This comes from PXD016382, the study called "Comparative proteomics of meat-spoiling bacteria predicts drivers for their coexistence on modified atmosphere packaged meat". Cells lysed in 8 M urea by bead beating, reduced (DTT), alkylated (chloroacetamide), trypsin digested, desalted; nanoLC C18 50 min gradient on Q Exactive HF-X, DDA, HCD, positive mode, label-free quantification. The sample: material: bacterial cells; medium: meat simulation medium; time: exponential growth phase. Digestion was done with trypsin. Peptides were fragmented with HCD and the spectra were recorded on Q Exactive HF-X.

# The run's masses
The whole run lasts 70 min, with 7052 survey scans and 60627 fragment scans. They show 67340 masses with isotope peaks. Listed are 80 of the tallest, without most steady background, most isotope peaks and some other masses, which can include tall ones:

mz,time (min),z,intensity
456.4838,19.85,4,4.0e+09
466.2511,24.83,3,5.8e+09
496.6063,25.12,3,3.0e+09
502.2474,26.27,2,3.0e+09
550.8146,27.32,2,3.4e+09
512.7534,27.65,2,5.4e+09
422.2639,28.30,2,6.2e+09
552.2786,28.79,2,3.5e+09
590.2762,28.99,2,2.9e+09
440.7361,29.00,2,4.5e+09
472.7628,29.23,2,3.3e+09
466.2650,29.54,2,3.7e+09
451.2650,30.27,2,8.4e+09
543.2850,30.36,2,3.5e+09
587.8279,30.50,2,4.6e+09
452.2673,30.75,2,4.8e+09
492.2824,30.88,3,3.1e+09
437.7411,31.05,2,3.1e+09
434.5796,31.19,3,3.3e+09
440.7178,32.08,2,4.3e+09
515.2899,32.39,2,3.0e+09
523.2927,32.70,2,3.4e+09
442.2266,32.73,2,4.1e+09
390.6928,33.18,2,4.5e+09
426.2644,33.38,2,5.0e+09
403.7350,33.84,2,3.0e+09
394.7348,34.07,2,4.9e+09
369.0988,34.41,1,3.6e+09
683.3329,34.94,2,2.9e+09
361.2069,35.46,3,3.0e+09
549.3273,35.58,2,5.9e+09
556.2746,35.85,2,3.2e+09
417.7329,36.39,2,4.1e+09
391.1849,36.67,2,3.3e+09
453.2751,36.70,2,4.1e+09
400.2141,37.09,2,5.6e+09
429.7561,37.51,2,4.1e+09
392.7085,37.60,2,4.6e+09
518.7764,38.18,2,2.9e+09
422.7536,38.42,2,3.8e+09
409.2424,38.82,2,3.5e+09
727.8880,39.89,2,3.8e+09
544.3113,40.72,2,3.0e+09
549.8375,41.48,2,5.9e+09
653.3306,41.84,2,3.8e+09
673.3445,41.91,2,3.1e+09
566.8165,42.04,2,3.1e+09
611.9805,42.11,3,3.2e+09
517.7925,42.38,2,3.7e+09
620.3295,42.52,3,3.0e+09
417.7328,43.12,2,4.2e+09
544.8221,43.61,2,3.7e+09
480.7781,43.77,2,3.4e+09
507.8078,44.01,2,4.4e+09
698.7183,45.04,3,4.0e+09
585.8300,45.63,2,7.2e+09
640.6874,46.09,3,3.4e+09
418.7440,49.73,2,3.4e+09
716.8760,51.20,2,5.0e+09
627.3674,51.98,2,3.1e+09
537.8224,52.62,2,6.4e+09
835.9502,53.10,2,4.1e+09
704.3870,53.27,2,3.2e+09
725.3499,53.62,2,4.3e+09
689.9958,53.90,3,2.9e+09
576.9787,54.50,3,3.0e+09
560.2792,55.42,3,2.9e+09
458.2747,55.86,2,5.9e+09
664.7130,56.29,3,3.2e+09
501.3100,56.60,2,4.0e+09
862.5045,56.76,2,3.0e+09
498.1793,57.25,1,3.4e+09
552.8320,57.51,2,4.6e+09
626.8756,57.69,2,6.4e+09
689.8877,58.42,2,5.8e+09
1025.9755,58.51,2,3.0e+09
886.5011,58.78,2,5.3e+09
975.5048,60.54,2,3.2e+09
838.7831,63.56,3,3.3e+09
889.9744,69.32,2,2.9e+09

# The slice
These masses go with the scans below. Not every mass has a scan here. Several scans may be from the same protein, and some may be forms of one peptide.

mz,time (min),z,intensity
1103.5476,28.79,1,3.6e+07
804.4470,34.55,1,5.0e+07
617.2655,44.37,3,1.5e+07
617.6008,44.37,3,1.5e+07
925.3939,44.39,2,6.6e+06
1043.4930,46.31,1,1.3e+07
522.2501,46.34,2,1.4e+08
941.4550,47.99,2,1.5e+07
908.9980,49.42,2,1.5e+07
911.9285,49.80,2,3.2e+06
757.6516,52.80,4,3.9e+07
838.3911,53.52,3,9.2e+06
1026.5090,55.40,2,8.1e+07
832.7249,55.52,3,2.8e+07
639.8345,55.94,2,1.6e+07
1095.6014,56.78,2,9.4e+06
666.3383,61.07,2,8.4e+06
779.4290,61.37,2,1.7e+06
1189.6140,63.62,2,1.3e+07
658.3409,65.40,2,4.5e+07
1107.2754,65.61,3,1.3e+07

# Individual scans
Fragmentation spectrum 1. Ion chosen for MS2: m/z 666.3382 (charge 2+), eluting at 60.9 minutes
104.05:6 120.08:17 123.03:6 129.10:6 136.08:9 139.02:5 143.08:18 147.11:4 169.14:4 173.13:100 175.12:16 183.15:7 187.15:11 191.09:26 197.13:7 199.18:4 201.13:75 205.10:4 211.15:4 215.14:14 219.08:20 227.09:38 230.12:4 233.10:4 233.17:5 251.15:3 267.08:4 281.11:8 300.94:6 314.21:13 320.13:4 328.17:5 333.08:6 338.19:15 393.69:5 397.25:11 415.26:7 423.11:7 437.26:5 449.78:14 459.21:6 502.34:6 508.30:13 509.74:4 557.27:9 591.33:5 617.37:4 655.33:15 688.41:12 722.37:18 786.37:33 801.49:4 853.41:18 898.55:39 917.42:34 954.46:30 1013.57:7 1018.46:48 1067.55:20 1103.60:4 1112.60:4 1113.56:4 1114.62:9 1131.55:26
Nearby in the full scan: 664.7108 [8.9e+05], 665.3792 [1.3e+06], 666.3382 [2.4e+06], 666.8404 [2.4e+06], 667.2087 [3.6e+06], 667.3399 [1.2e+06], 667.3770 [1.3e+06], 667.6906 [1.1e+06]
Peptide call: SILTMMM[+15.9949]AVYR
Estimated confidence: 98%
Source protein: Threonine--tRNA ligase (thrS, A0AB35FYD6)
Fragment ions:
104.05 immonium M
136.08 immonium Y
173.13 a(2)+
175.12 y(1)+
187.15 LT-CO internal
197.13 LT-H2O internal
201.13 b(2)+
205.10 TM-CO internal
215.14 LT internal
233.10 TM internal
314.21 b(3)+
328.17 y(5)++
338.19 y(2)+
393.69 y(6)++
397.25 b(4)-H2O+
415.26 b(4)+
437.26 y(3)+
459.21 y(7)++
508.30 y(4)+
509.74 y(8)++
557.27 y(9)-H2O++
591.33 y(5)-CH4SO+
655.33 y(5)+
722.37 y(6)-CH4SO+
786.37 y(6)+
853.41 y(7)-CH4SO+
917.42 y(7)+
954.46 y(8)-CH4SO+
1018.46 y(8)+
1067.55 y(9)-CH4SO+
1131.55 y(9)+
Likely also present: SMTDPIADLLTR (2+), giving b(2)+ 219.08, b(3)+ 320.13, y(4)+ 502.34, y(5)+ 617.37, y(6)+ 688.41, y(7)+ 801.49, y(8)+ 898.55, y(9)+ 1013.57, y(10)+ 1114.62

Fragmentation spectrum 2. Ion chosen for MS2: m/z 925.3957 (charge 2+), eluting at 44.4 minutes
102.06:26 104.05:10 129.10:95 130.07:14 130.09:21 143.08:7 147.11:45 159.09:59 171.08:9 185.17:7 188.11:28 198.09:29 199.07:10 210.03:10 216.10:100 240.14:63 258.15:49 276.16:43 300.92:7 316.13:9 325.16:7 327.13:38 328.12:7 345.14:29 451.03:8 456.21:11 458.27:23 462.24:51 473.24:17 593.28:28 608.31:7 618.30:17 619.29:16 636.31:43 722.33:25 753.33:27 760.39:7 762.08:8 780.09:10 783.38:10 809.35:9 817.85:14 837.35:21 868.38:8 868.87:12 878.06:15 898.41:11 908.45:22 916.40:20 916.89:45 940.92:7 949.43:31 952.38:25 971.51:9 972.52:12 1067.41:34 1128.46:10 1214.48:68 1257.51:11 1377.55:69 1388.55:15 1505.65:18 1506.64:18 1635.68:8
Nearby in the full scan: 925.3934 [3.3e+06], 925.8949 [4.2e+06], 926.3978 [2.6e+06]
Peptide call: NTEKYFDDDEMWEK
Estimated confidence: 99%
Source protein: Threonine--tRNA ligase (thrS, A0AB35FYD6)
Fragment ions:
102.06 immonium E
104.05 immonium M
129.10 y(1)-H2O+
130.09 y(1)-NH3+
147.11 y(1)+
159.09 immonium W
188.11 a(2)+
198.09 b(2)-H2O+
199.07 b(2)-NH3+
216.10 b(2)+
258.15 y(2)-H2O+
276.16 y(2)+
316.13 WE internal
327.13 b(3)-H2O+
328.12 b(3)-NH3+
345.14 b(3)+
456.21 b(4)-NH3+
462.24 y(3)+
473.24 b(4)+
593.28 y(4)+
608.31 a(5)+
618.30 b(5)-H2O+
636.31 b(5)+
722.33 y(5)+
753.33 y(11)++
783.38 b(6)+
817.85 y(12)++
837.35 y(6)+
868.38 y(13)++
868.87 y(13)++ iso1
898.41 b(7)+
916.40 prec-H2O++
916.89 prec-NH3++
952.38 y(7)+
1067.41 y(8)+
1128.46 b(9)+
1214.48 y(9)+
1257.51 b(10)+
1377.55 y(10)+
1388.55 b(11)+
1505.65 y(11)+
1506.64 y(11)+ iso1

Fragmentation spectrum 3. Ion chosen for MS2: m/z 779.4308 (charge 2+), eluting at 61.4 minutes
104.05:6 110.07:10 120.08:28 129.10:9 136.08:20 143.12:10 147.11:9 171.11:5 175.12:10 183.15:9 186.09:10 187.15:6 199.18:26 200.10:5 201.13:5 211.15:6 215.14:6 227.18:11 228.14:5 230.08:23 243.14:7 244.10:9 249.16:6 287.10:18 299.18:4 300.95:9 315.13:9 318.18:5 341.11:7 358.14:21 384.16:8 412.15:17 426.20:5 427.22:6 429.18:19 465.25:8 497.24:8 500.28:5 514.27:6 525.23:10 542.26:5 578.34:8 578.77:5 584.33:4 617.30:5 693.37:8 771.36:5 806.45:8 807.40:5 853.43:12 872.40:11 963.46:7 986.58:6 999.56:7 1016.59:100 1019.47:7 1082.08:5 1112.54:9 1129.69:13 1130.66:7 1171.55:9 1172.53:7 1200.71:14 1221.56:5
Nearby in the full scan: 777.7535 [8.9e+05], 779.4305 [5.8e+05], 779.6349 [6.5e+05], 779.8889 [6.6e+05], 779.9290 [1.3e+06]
Peptide call: NDGAALPILDLNGFK
Estimated confidence: 75%
Next best: something unlisted (prob. 25%)
Fragment ions:
120.08 immonium F
129.10 y(1)-H2O+
147.11 y(1)+
183.15 LP-CO internal
199.18 IL-CO internal
200.10 GAA internal
211.15 LP internal
227.18 IL internal
228.14 LN internal
230.08 b(2)+
244.10 DGA internal
287.10 b(3)+
315.13 DGAA internal
341.11 b(4)-NH3+
358.14 b(4)+
412.15 b(5)-NH3+
429.18 b(5)+
465.25 y(4)+
514.27 a(6)+
525.23 b(6)-NH3+
542.26 b(6)+
578.34 y(5)+
693.37 y(6)+
806.45 y(7)+
999.56 y(9)-NH3+
1016.59 y(9)+
1129.69 y(10)+
1200.71 y(11)+

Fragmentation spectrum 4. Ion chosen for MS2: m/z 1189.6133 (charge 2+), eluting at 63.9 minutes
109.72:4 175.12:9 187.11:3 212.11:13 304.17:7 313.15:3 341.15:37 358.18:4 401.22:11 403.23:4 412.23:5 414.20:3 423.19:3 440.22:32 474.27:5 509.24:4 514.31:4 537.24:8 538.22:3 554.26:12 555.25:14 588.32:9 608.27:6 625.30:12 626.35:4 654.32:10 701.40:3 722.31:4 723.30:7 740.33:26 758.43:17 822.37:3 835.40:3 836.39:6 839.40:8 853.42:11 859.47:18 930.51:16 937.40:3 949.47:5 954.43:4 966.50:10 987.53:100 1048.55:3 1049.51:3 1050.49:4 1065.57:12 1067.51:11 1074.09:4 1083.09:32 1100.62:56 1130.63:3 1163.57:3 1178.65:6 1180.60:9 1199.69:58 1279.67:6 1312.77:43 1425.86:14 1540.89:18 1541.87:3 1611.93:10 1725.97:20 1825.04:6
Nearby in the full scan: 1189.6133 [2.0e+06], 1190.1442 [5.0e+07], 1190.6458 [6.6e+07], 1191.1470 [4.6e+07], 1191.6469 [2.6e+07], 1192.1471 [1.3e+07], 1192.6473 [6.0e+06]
Peptide call: TALGNEETMSTIQLDFLLPER
Estimated confidence: 75%
Next best: something unlisted (prob. 25%)
Source protein: Threonine--tRNA ligase (thrS, A0AB35FYD6), if the peptide is right
Fragment ions:
175.12 y(1)+
304.17 y(2)+
401.22 y(3)+
440.22 b(5)-NH3+
514.31 y(4)+
1130.63 y(9)+
1180.60 prec-H2O++
Likely also present: DVPNEVNADIIVIGATGLNAVER (2+), giving y(3)+ 403.23, y(4)+ 474.27, b(5)+ 555.25, y(5)+ 588.32, b(6)+ 654.32, y(6)+ 701.40, y(7)+ 758.43, b(8)+ 839.40, y(8)+ 859.47, y(9)+ 930.51, b(9)+ 954.43, y(10)+ 987.53, b(10)+ 1067.51, y(11)+ 1100.62, y(12)+ 1199.69, b(12)+ 1279.67, y(13)+ 1312.77, y(14)+ 1425.86, y(15)+ 1540.89, y(16)+ 1611.93, y(17)+ 1725.97, y(18)+ 1825.04

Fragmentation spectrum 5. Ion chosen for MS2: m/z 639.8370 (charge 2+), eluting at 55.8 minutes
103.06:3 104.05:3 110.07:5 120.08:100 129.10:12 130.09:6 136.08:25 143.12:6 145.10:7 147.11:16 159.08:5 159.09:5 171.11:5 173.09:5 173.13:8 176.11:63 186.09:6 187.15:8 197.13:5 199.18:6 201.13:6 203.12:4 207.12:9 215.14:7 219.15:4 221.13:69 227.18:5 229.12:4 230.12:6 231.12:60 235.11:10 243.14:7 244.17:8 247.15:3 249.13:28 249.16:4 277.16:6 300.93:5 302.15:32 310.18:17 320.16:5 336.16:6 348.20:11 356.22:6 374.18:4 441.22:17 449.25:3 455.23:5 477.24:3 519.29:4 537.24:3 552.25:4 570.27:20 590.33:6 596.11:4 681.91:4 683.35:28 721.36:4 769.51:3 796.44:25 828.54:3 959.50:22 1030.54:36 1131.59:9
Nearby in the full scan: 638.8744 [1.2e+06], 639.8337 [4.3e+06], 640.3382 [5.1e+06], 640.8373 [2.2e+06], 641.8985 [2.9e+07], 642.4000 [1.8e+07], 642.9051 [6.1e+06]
Peptide call: FTAYLIEMYK
Estimated confidence: 99%
Source protein: Threonine--tRNA ligase (thrS, A0AB35FYD6)
Fragment ions:
104.05 immonium M
120.08 immonium F
129.10 y(1)-H2O+
130.09 y(1)-NH3+
136.08 immonium Y
145.10 TA-CO internal
147.11 y(1)+
173.09 TA internal
199.18 LI-CO internal
207.12 AY-CO internal
215.14 IE-CO internal
221.13 a(2)+
227.18 LI internal
231.12 b(2)-H2O+
235.11 AY internal
243.14 IE internal
249.13 b(2)+
249.16 YL-CO internal
277.16 YL internal
302.15 b(3)-H2O+
310.18 y(2)+
320.16 b(3)+
336.16 TAY internal
348.20 AYL internal
356.22 LIE internal
374.18 IEM internal
441.22 y(3)+
519.29 YLIE internal
537.24 IEMY internal
570.27 y(4)+
683.35 y(5)+
796.44 y(6)+
959.50 y(7)+
1030.54 y(8)+
1131.59 y(9)+

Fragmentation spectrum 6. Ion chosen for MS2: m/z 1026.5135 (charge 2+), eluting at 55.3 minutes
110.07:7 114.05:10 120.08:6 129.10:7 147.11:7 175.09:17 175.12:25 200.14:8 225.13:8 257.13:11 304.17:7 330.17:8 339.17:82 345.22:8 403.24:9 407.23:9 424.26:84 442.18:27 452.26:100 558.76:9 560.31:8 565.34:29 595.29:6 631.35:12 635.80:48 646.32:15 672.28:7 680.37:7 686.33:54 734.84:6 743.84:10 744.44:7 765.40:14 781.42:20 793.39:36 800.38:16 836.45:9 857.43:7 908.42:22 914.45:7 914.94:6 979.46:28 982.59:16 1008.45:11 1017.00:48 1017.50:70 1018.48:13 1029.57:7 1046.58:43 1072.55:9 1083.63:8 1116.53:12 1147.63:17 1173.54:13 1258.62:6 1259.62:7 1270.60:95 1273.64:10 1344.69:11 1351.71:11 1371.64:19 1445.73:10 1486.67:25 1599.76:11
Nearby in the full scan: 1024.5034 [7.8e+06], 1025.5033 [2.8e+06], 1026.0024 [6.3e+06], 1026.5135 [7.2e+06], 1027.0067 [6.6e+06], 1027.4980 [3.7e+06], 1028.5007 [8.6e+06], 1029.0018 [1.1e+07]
Peptide call: unknown

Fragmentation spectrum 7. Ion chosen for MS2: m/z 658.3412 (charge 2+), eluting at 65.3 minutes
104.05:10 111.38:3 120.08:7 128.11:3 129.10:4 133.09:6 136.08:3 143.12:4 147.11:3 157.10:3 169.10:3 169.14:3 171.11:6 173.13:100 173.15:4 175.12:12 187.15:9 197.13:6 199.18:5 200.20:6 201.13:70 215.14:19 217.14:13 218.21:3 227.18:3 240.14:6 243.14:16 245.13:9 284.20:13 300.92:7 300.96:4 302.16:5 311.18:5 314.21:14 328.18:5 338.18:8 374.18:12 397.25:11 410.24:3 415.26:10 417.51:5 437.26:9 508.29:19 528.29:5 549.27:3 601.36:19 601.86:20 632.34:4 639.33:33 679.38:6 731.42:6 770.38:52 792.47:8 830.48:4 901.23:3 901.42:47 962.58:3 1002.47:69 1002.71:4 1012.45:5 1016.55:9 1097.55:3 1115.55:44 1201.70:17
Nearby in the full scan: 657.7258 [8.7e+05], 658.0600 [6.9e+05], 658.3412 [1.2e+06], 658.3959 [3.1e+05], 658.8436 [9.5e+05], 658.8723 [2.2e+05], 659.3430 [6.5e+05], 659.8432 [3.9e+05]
Against scan 1, this peptide measures about 15.99 Da lighter. Shared peaks include scan 1's b(2)+, b(3)+, b(4)+, y(1)+, y(2)+, y(3)+ and y(4)+. Moved by the same mass: scan 1's y(5)+ to 639.33, y(6)+ to 770.38, y(7)+ to 901.42, y(8)+ to 1002.47, y(9)+ to 1115.55.
Peptide call: SILTMMMAVYR
Estimated confidence: 99%
Source protein: Threonine--tRNA ligase (thrS, A0AB35FYD6)
Fragment ions:
104.05 immonium M
136.08 immonium Y
173.13 a(2)+
175.12 y(1)+
187.15 LT-CO internal
197.13 LT-H2O internal
199.18 IL-CO internal
201.13 b(2)+
215.14 LT internal
227.18 IL internal
302.16 MAV internal
314.21 b(3)+
338.18 y(2)+
397.25 b(4)-H2O+
415.26 b(4)+
437.26 y(3)+
508.29 y(4)+
528.29 b(5)-H2O+
549.27 y(9)-H2O++
639.33 y(5)+
770.38 y(6)+
901.42 y(7)+
1002.47 y(8)+
1097.55 y(9)-H2O+
1115.55 y(9)+
Likely also present: LGIMIEIPAAAVLADKFAK (3+), giving y(1)+ 147.11, b(2)+ 171.11, b(3)+ 284.20, y(6)+ 679.38, y(7)+ 792.47, y(9)+ 962.58, y(12)+ 1201.70

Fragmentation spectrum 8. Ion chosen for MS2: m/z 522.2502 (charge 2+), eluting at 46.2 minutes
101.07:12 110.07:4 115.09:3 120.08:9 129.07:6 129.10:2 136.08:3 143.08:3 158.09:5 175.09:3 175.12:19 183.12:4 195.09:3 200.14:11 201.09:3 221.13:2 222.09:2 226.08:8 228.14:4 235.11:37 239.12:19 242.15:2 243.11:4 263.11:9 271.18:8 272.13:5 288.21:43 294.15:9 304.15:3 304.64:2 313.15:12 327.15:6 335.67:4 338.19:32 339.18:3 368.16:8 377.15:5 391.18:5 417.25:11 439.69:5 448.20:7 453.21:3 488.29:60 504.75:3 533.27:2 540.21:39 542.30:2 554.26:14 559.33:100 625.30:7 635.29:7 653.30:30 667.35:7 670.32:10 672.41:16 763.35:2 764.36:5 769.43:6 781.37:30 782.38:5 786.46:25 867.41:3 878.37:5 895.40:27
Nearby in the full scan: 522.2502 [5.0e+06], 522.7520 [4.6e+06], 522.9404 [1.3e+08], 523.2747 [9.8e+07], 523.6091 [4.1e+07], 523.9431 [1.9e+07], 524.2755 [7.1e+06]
Peptide call: DFNITDYR
Estimated confidence: 99%
Source protein: Threonine--tRNA ligase (thrS, A0AB35FYD6)
Fragment ions:
120.08 immonium F
136.08 immonium Y
158.09 y(1)-NH3+
175.12 y(1)+
235.11 a(2)+
263.11 b(2)+
338.19 y(2)+
377.15 b(3)+
453.21 y(3)+
554.26 y(4)+
667.35 y(5)+
764.36 y(6)-NH3+
Likely also present: THEGDLQNLAAEIR (3+), giving b(2)+ 239.12, y(2)+ 288.21, b(3)+ 368.16, y(3)+ 417.25, y(4)+ 488.29, b(5)+ 540.21, y(5)+ 559.33, b(6)+ 653.30, y(6)+ 672.41, y(7)+ 786.46, b(8)+ 895.40

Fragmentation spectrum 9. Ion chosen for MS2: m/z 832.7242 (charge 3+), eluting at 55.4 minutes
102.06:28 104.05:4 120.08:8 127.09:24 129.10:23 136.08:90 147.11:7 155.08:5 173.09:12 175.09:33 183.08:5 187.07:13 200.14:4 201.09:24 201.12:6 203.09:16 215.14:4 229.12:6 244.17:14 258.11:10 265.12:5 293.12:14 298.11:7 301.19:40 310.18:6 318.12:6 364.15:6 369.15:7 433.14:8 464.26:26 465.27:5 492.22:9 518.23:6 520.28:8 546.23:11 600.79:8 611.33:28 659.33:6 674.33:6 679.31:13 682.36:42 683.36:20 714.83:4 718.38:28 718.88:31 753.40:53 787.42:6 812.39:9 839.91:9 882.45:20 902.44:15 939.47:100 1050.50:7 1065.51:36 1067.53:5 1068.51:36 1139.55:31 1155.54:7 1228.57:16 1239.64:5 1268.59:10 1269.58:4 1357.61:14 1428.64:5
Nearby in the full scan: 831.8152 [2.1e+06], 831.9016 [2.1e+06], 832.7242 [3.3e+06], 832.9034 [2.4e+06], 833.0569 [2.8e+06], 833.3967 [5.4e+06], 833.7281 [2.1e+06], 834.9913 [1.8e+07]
Peptide call: AMDDLKLDYYEAEGEAAFYGPK
Estimated confidence: 99%
Source protein: Threonine--tRNA ligase (thrS, A0AB35FYD6)
Fragment ions:
102.06 immonium E
104.05 immonium M
120.08 immonium F
127.09 GP-CO internal
129.10 y(1)-H2O+
136.08 immonium Y
147.11 y(1)+
155.08 GP internal
173.09 EA-CO internal
175.09 a(2)+
183.08 EA-H2O internal
187.07 EG internal
201.09 EA internal
201.12 DL-CO internal
203.09 b(2)+
229.12 DL internal
244.17 y(2)+
258.11 AEG internal
265.12 YE-CO internal
293.12 YE internal
301.19 y(3)+
318.12 b(3)+
364.15 YEA internal
433.14 b(4)+
464.26 y(4)+
518.23 a(5)+
520.28 KLDY internal
546.23 b(5)+
611.33 y(5)+
674.33 b(6)+
679.31 b(11)++
682.36 y(6)+
714.83 b(12)++
753.40 y(7)+
882.45 y(8)+
902.44 b(8)+
939.47 y(9)+
1050.50 y(10)-H2O+
1065.51 b(9)+
1068.51 y(10)+
1139.55 y(11)+
1228.57 b(10)+
1268.59 y(12)+
1357.61 b(11)+
1428.64 b(12)+

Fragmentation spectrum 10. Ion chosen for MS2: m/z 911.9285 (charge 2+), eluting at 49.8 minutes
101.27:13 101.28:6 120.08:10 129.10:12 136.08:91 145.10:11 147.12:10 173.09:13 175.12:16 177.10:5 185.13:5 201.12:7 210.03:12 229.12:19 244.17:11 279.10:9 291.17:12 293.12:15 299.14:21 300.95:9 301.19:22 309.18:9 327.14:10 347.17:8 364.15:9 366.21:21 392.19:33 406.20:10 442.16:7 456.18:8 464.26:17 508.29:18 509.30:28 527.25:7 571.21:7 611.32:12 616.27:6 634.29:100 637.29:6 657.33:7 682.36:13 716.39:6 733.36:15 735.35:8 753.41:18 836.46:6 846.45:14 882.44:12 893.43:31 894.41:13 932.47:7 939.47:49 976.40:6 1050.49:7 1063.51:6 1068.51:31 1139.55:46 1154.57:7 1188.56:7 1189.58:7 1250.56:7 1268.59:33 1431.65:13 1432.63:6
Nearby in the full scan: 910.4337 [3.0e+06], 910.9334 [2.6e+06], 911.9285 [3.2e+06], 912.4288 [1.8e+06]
Compared with scan 9, the neutral mass is about 673.31 Da lighter. The peaks in common include that scan's y(5)+, y(6)+, y(7)+, y(8)+, y(9)+, y(10)+, y(11)+ and y(12)+.
Peptide call: LDYYEAEGEAAFYGPK
Estimated confidence: 99%
Source protein: Threonine--tRNA ligase (thrS, A0AB35FYD6)
Fragment ions:
120.08 immonium F
129.10 y(1)-H2O+
136.08 immonium Y
147.12 y(1)+
201.12 a(2)+
229.12 b(2)+
244.17 y(2)+
279.10 DY internal
293.12 YE internal
299.14 YY-CO internal
301.19 y(3)+
327.14 YY internal
364.15 YEA internal
392.19 b(3)+
464.26 y(4)+
611.32 y(5)+
682.36 y(6)+
753.41 y(7)+
882.44 y(8)+
939.47 y(9)+
1068.51 y(10)+
1139.55 y(11)+
1268.59 y(12)+
1431.65 y(13)+

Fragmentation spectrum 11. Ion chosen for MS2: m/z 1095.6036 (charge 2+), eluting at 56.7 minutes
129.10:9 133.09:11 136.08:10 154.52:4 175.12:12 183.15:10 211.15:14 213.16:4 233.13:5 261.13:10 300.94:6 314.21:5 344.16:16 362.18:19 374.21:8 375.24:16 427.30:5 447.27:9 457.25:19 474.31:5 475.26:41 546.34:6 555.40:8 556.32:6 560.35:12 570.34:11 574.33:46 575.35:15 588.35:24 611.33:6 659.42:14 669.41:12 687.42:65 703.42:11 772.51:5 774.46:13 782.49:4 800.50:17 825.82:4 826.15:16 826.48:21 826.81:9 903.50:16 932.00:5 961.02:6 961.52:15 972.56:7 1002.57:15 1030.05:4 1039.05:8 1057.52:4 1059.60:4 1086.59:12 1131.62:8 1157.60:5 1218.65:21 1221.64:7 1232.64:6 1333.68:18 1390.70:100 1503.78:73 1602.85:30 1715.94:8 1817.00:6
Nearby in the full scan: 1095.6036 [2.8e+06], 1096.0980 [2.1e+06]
Peptide call: IPYTLVLGDSEVEAQTVTVR
Estimated confidence: 99%
Source protein: Threonine--tRNA ligase (thrS, A0AB35FYD6)
Fragment ions:
136.08 immonium Y
175.12 y(1)+
183.15 a(2)+
211.15 b(2)+
213.16 LV internal
233.13 PY-CO internal
261.13 PY internal
314.21 TLV internal
344.16 PYT-H2O internal
362.18 PYT internal
374.21 b(3)+
375.24 y(3)+
427.30 TLVL internal
447.27 a(4)+
457.25 b(4)-H2O+
474.31 y(4)+
475.26 b(4)+
560.35 a(5)+
570.34 b(5)-H2O+
574.33 PYTLV internal
588.35 b(5)+
659.42 a(6)+
669.41 b(6)-H2O+
687.42 b(6)+
703.42 y(6)+
774.46 y(7)+
782.49 b(7)-H2O+
800.50 b(7)+
903.50 y(8)+
972.56 b(9)+
1002.57 y(9)+
1030.05 y(19)-H2O++
1039.05 y(19)++
1086.59 prec-H2O++
1131.62 y(10)+
1218.65 y(11)+
1333.68 y(12)+
1390.70 y(13)+
1503.78 y(14)+
1602.85 y(15)+
1715.94 y(16)+
1817.00 y(17)+

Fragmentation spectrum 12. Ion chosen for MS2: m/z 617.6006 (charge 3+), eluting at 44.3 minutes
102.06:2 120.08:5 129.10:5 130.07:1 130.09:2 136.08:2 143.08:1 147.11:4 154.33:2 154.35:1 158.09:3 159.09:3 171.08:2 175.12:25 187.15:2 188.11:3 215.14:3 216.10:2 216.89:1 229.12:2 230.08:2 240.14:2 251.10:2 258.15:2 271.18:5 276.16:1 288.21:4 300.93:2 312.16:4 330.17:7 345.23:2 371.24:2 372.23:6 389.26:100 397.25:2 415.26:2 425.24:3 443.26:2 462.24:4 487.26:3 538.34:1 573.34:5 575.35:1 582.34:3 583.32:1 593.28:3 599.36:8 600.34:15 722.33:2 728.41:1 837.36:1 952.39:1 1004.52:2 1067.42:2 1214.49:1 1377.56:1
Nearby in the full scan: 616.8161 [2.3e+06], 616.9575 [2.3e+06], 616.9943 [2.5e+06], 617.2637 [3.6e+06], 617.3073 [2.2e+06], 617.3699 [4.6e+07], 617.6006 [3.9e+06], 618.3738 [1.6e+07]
Peptide call: NTEKYFDDDEMWEK isolated at M+1
Estimated confidence: 90%
Source protein: Threonine--tRNA ligase (thrS, A0AB35FYD6)
Fragment ions:
102.06 immonium E
120.08 immonium F
129.10 y(1)-H2O+
130.09 y(1)-NH3+
136.08 immonium Y
147.11 y(1)+
159.09 immonium W
188.11 a(2)+
216.10 b(2)+
258.15 y(2)-H2O+
276.16 y(2)+
462.24 y(3)+
593.28 y(4)+
722.33 y(5)+
837.36 y(6)+
952.39 y(7)+
1067.42 y(8)+
1214.49 y(9)+
1377.56 y(10)+

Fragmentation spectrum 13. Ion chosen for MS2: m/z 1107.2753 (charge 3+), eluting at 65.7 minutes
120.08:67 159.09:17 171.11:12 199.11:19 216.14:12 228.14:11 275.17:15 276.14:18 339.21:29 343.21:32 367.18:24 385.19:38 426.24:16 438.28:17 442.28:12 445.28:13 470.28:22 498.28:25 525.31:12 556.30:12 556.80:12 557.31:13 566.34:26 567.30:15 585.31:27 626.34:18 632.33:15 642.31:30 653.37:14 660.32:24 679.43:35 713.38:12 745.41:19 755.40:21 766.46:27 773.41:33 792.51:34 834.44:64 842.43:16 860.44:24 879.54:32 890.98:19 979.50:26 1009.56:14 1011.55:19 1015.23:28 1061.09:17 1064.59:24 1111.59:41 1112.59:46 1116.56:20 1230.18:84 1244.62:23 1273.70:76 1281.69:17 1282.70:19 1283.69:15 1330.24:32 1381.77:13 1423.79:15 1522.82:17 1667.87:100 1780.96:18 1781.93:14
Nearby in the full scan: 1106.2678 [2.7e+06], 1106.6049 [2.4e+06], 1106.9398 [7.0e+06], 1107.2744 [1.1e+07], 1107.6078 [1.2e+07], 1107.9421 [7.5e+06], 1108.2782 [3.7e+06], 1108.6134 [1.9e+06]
Peptide call: GAFPTWLSPLQVQIIPVNLGAHGEYADGIQK
Estimated confidence: 90%
Source protein: Threonine--tRNA ligase (thrS, A0AB35FYD6)
Fragment ions:
120.08 immonium F
159.09 immonium W
275.17 y(2)+
276.14 b(3)+
445.28 y(4)+
632.33 a(6)+
642.31 b(6)-H2O+
660.32 b(6)+
745.41 a(7)+
755.40 b(7)-H2O+
773.41 b(7)+
842.43 b(8)-H2O+
860.44 b(8)+
1064.59 y(29)+++
1423.79 y(26)++
1522.82 y(28)++
1781.93 y(17)+
Likely also present: VGDVVIGELLAIDNDNQAVVGLPTGEEGVVPAR (3+), giving y(3)+ 343.21, y(4)+ 442.28, y(11)+ 1111.59, y(13)+ 1281.69

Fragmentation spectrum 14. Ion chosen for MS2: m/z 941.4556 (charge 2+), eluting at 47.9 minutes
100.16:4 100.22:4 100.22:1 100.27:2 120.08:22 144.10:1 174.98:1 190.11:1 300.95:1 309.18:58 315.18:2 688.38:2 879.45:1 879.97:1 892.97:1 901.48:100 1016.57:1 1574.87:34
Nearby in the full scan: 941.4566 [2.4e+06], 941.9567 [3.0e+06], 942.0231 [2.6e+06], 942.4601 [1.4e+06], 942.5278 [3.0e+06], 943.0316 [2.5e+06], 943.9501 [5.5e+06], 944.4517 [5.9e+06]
Peptide call: unassigned

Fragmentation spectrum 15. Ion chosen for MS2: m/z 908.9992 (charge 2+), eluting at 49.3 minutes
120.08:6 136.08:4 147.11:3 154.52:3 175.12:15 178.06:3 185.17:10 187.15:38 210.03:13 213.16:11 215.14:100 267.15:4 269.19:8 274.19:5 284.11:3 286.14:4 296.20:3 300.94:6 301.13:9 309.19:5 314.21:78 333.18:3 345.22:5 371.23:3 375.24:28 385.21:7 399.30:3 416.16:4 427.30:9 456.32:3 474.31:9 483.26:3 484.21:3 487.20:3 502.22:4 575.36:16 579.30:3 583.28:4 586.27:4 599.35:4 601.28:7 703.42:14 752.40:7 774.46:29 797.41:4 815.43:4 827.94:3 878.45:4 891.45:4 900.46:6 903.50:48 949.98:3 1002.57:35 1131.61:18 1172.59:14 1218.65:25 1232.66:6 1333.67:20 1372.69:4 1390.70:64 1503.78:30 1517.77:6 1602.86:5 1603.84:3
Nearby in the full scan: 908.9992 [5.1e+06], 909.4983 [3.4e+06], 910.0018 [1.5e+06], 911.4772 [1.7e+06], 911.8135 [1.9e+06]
Compared with scan 11, the neutral mass is about 373.21 Da lighter. Shared peaks include scan 11's y(8)+, y(9)+, y(10)+, y(11)+, y(12)+, y(13)+, y(14)+ and y(15)+. Shifted by that mass: that scan's b(5)+ to 215.14 (b(2)+ here), b(6)+ to 314.21 (b(3)+ here), b(7)+ to 427.30 (b(4)+ here), b(9)+ to 599.35 (b(6)+ here).
Peptide call: TLVLGDSEVEAQTVTVR
Estimated confidence: 99%
Source protein: Threonine--tRNA ligase (thrS, A0AB35FYD6)
Fragment ions:
175.12 y(1)+
185.17 LV-CO internal
187.15 a(2)+
213.16 LV internal
215.14 b(2)+
274.19 y(2)+
286.14 LGD internal
296.20 b(3)-H2O+
314.21 b(3)+
375.24 y(3)+
385.21 VLGD internal
399.30 a(4)+
427.30 b(4)+
474.31 y(4)+
575.36 y(5)+
599.35 b(6)+
703.42 y(6)+
752.40 y(14)++
774.46 y(7)+
797.41 b(8)-H2O+
815.43 b(8)+
903.50 y(8)+
1002.57 y(9)+
1131.61 y(10)+
1218.65 y(11)+
1333.67 y(12)+
1372.69 y(13)-H2O+
1390.70 y(13)+
1503.78 y(14)+
1602.86 y(15)+

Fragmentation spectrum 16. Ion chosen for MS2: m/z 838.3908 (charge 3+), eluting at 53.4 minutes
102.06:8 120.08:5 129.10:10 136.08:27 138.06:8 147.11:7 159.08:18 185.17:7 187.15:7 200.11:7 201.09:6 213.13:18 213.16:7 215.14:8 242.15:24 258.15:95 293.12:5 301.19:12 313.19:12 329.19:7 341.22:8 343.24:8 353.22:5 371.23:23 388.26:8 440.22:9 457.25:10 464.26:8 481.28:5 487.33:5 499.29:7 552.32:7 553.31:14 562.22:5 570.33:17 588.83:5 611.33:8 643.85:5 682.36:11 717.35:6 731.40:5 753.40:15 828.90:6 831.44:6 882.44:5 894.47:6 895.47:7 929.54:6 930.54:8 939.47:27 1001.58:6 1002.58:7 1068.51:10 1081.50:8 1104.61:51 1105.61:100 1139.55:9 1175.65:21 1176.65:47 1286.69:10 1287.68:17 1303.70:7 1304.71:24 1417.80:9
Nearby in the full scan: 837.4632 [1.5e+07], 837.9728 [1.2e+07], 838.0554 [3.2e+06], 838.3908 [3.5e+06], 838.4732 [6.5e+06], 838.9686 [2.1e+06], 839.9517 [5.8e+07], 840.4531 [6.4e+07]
Peptide call: AM[+15.9949]DDLKLDYYEAEGEAAFYGPK isolated at M+1
Estimated confidence: 99%
Source protein: Threonine--tRNA ligase (thrS, A0AB35FYD6)
Fragment ions:
102.06 immonium E
120.08 immonium F
129.10 y(1)-H2O+
136.08 immonium Y
147.11 y(1)+
301.19 y(3)+
464.26 y(4)+
562.22 b(5)+
611.33 y(5)+
682.36 y(6)+
753.40 y(7)+
882.44 y(8)+
939.47 y(9)+
1068.51 y(10)+
1081.50 b(9)+
1139.55 y(11)+

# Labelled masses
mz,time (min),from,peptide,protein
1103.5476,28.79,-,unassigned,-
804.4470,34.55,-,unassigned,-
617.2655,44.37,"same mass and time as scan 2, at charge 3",NTEKYFDDDEMWEK,thrS
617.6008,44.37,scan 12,NTEKYFDDDEMWEK isolated at M+1,thrS
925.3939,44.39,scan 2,NTEKYFDDDEMWEK,thrS
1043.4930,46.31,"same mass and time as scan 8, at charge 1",DFNITDYR,thrS
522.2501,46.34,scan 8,DFNITDYR,thrS
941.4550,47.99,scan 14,unassigned,-
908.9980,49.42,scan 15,TLVLGDSEVEAQTVTVR,thrS
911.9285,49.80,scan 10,LDYYEAEGEAAFYGPK,thrS
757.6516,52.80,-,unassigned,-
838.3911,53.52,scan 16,AM[+15.9949]DDLKLDYYEAEGEAAFYGPK isolated at M+1,thrS
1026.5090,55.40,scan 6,unassigned,-
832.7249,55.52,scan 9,AMDDLKLDYYEAEGEAAFYGPK,thrS
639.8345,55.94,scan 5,FTAYLIEMYK,thrS
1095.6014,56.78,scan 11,IPYTLVLGDSEVEAQTVTVR,thrS
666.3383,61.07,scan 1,SILTMMM[+15.9949]AVYR,thrS
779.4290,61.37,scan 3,NDGAALPILDLNGFK (uncertain),-
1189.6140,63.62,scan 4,TALGNEETMSTIQLDFLLPER (uncertain),"thrS, if the peptide is right"
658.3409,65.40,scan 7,SILTMMMAVYR,thrS
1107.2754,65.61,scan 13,GAFPTWLSPLQVQIIPVNLGAHGEYADGIQK,thrS

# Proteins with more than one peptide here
- Scans 1, 2, 5, 7, 8, 9, 10, 11, 12, 13, 15 and 16: 9 peptides of Threonine--tRNA ligase (thrS, A0AB35FYD6). These scans cover residues 405-423, 433-446, 454-475, 532-572 and 602-621 of its 655 residues. Scan 4 may belong here too.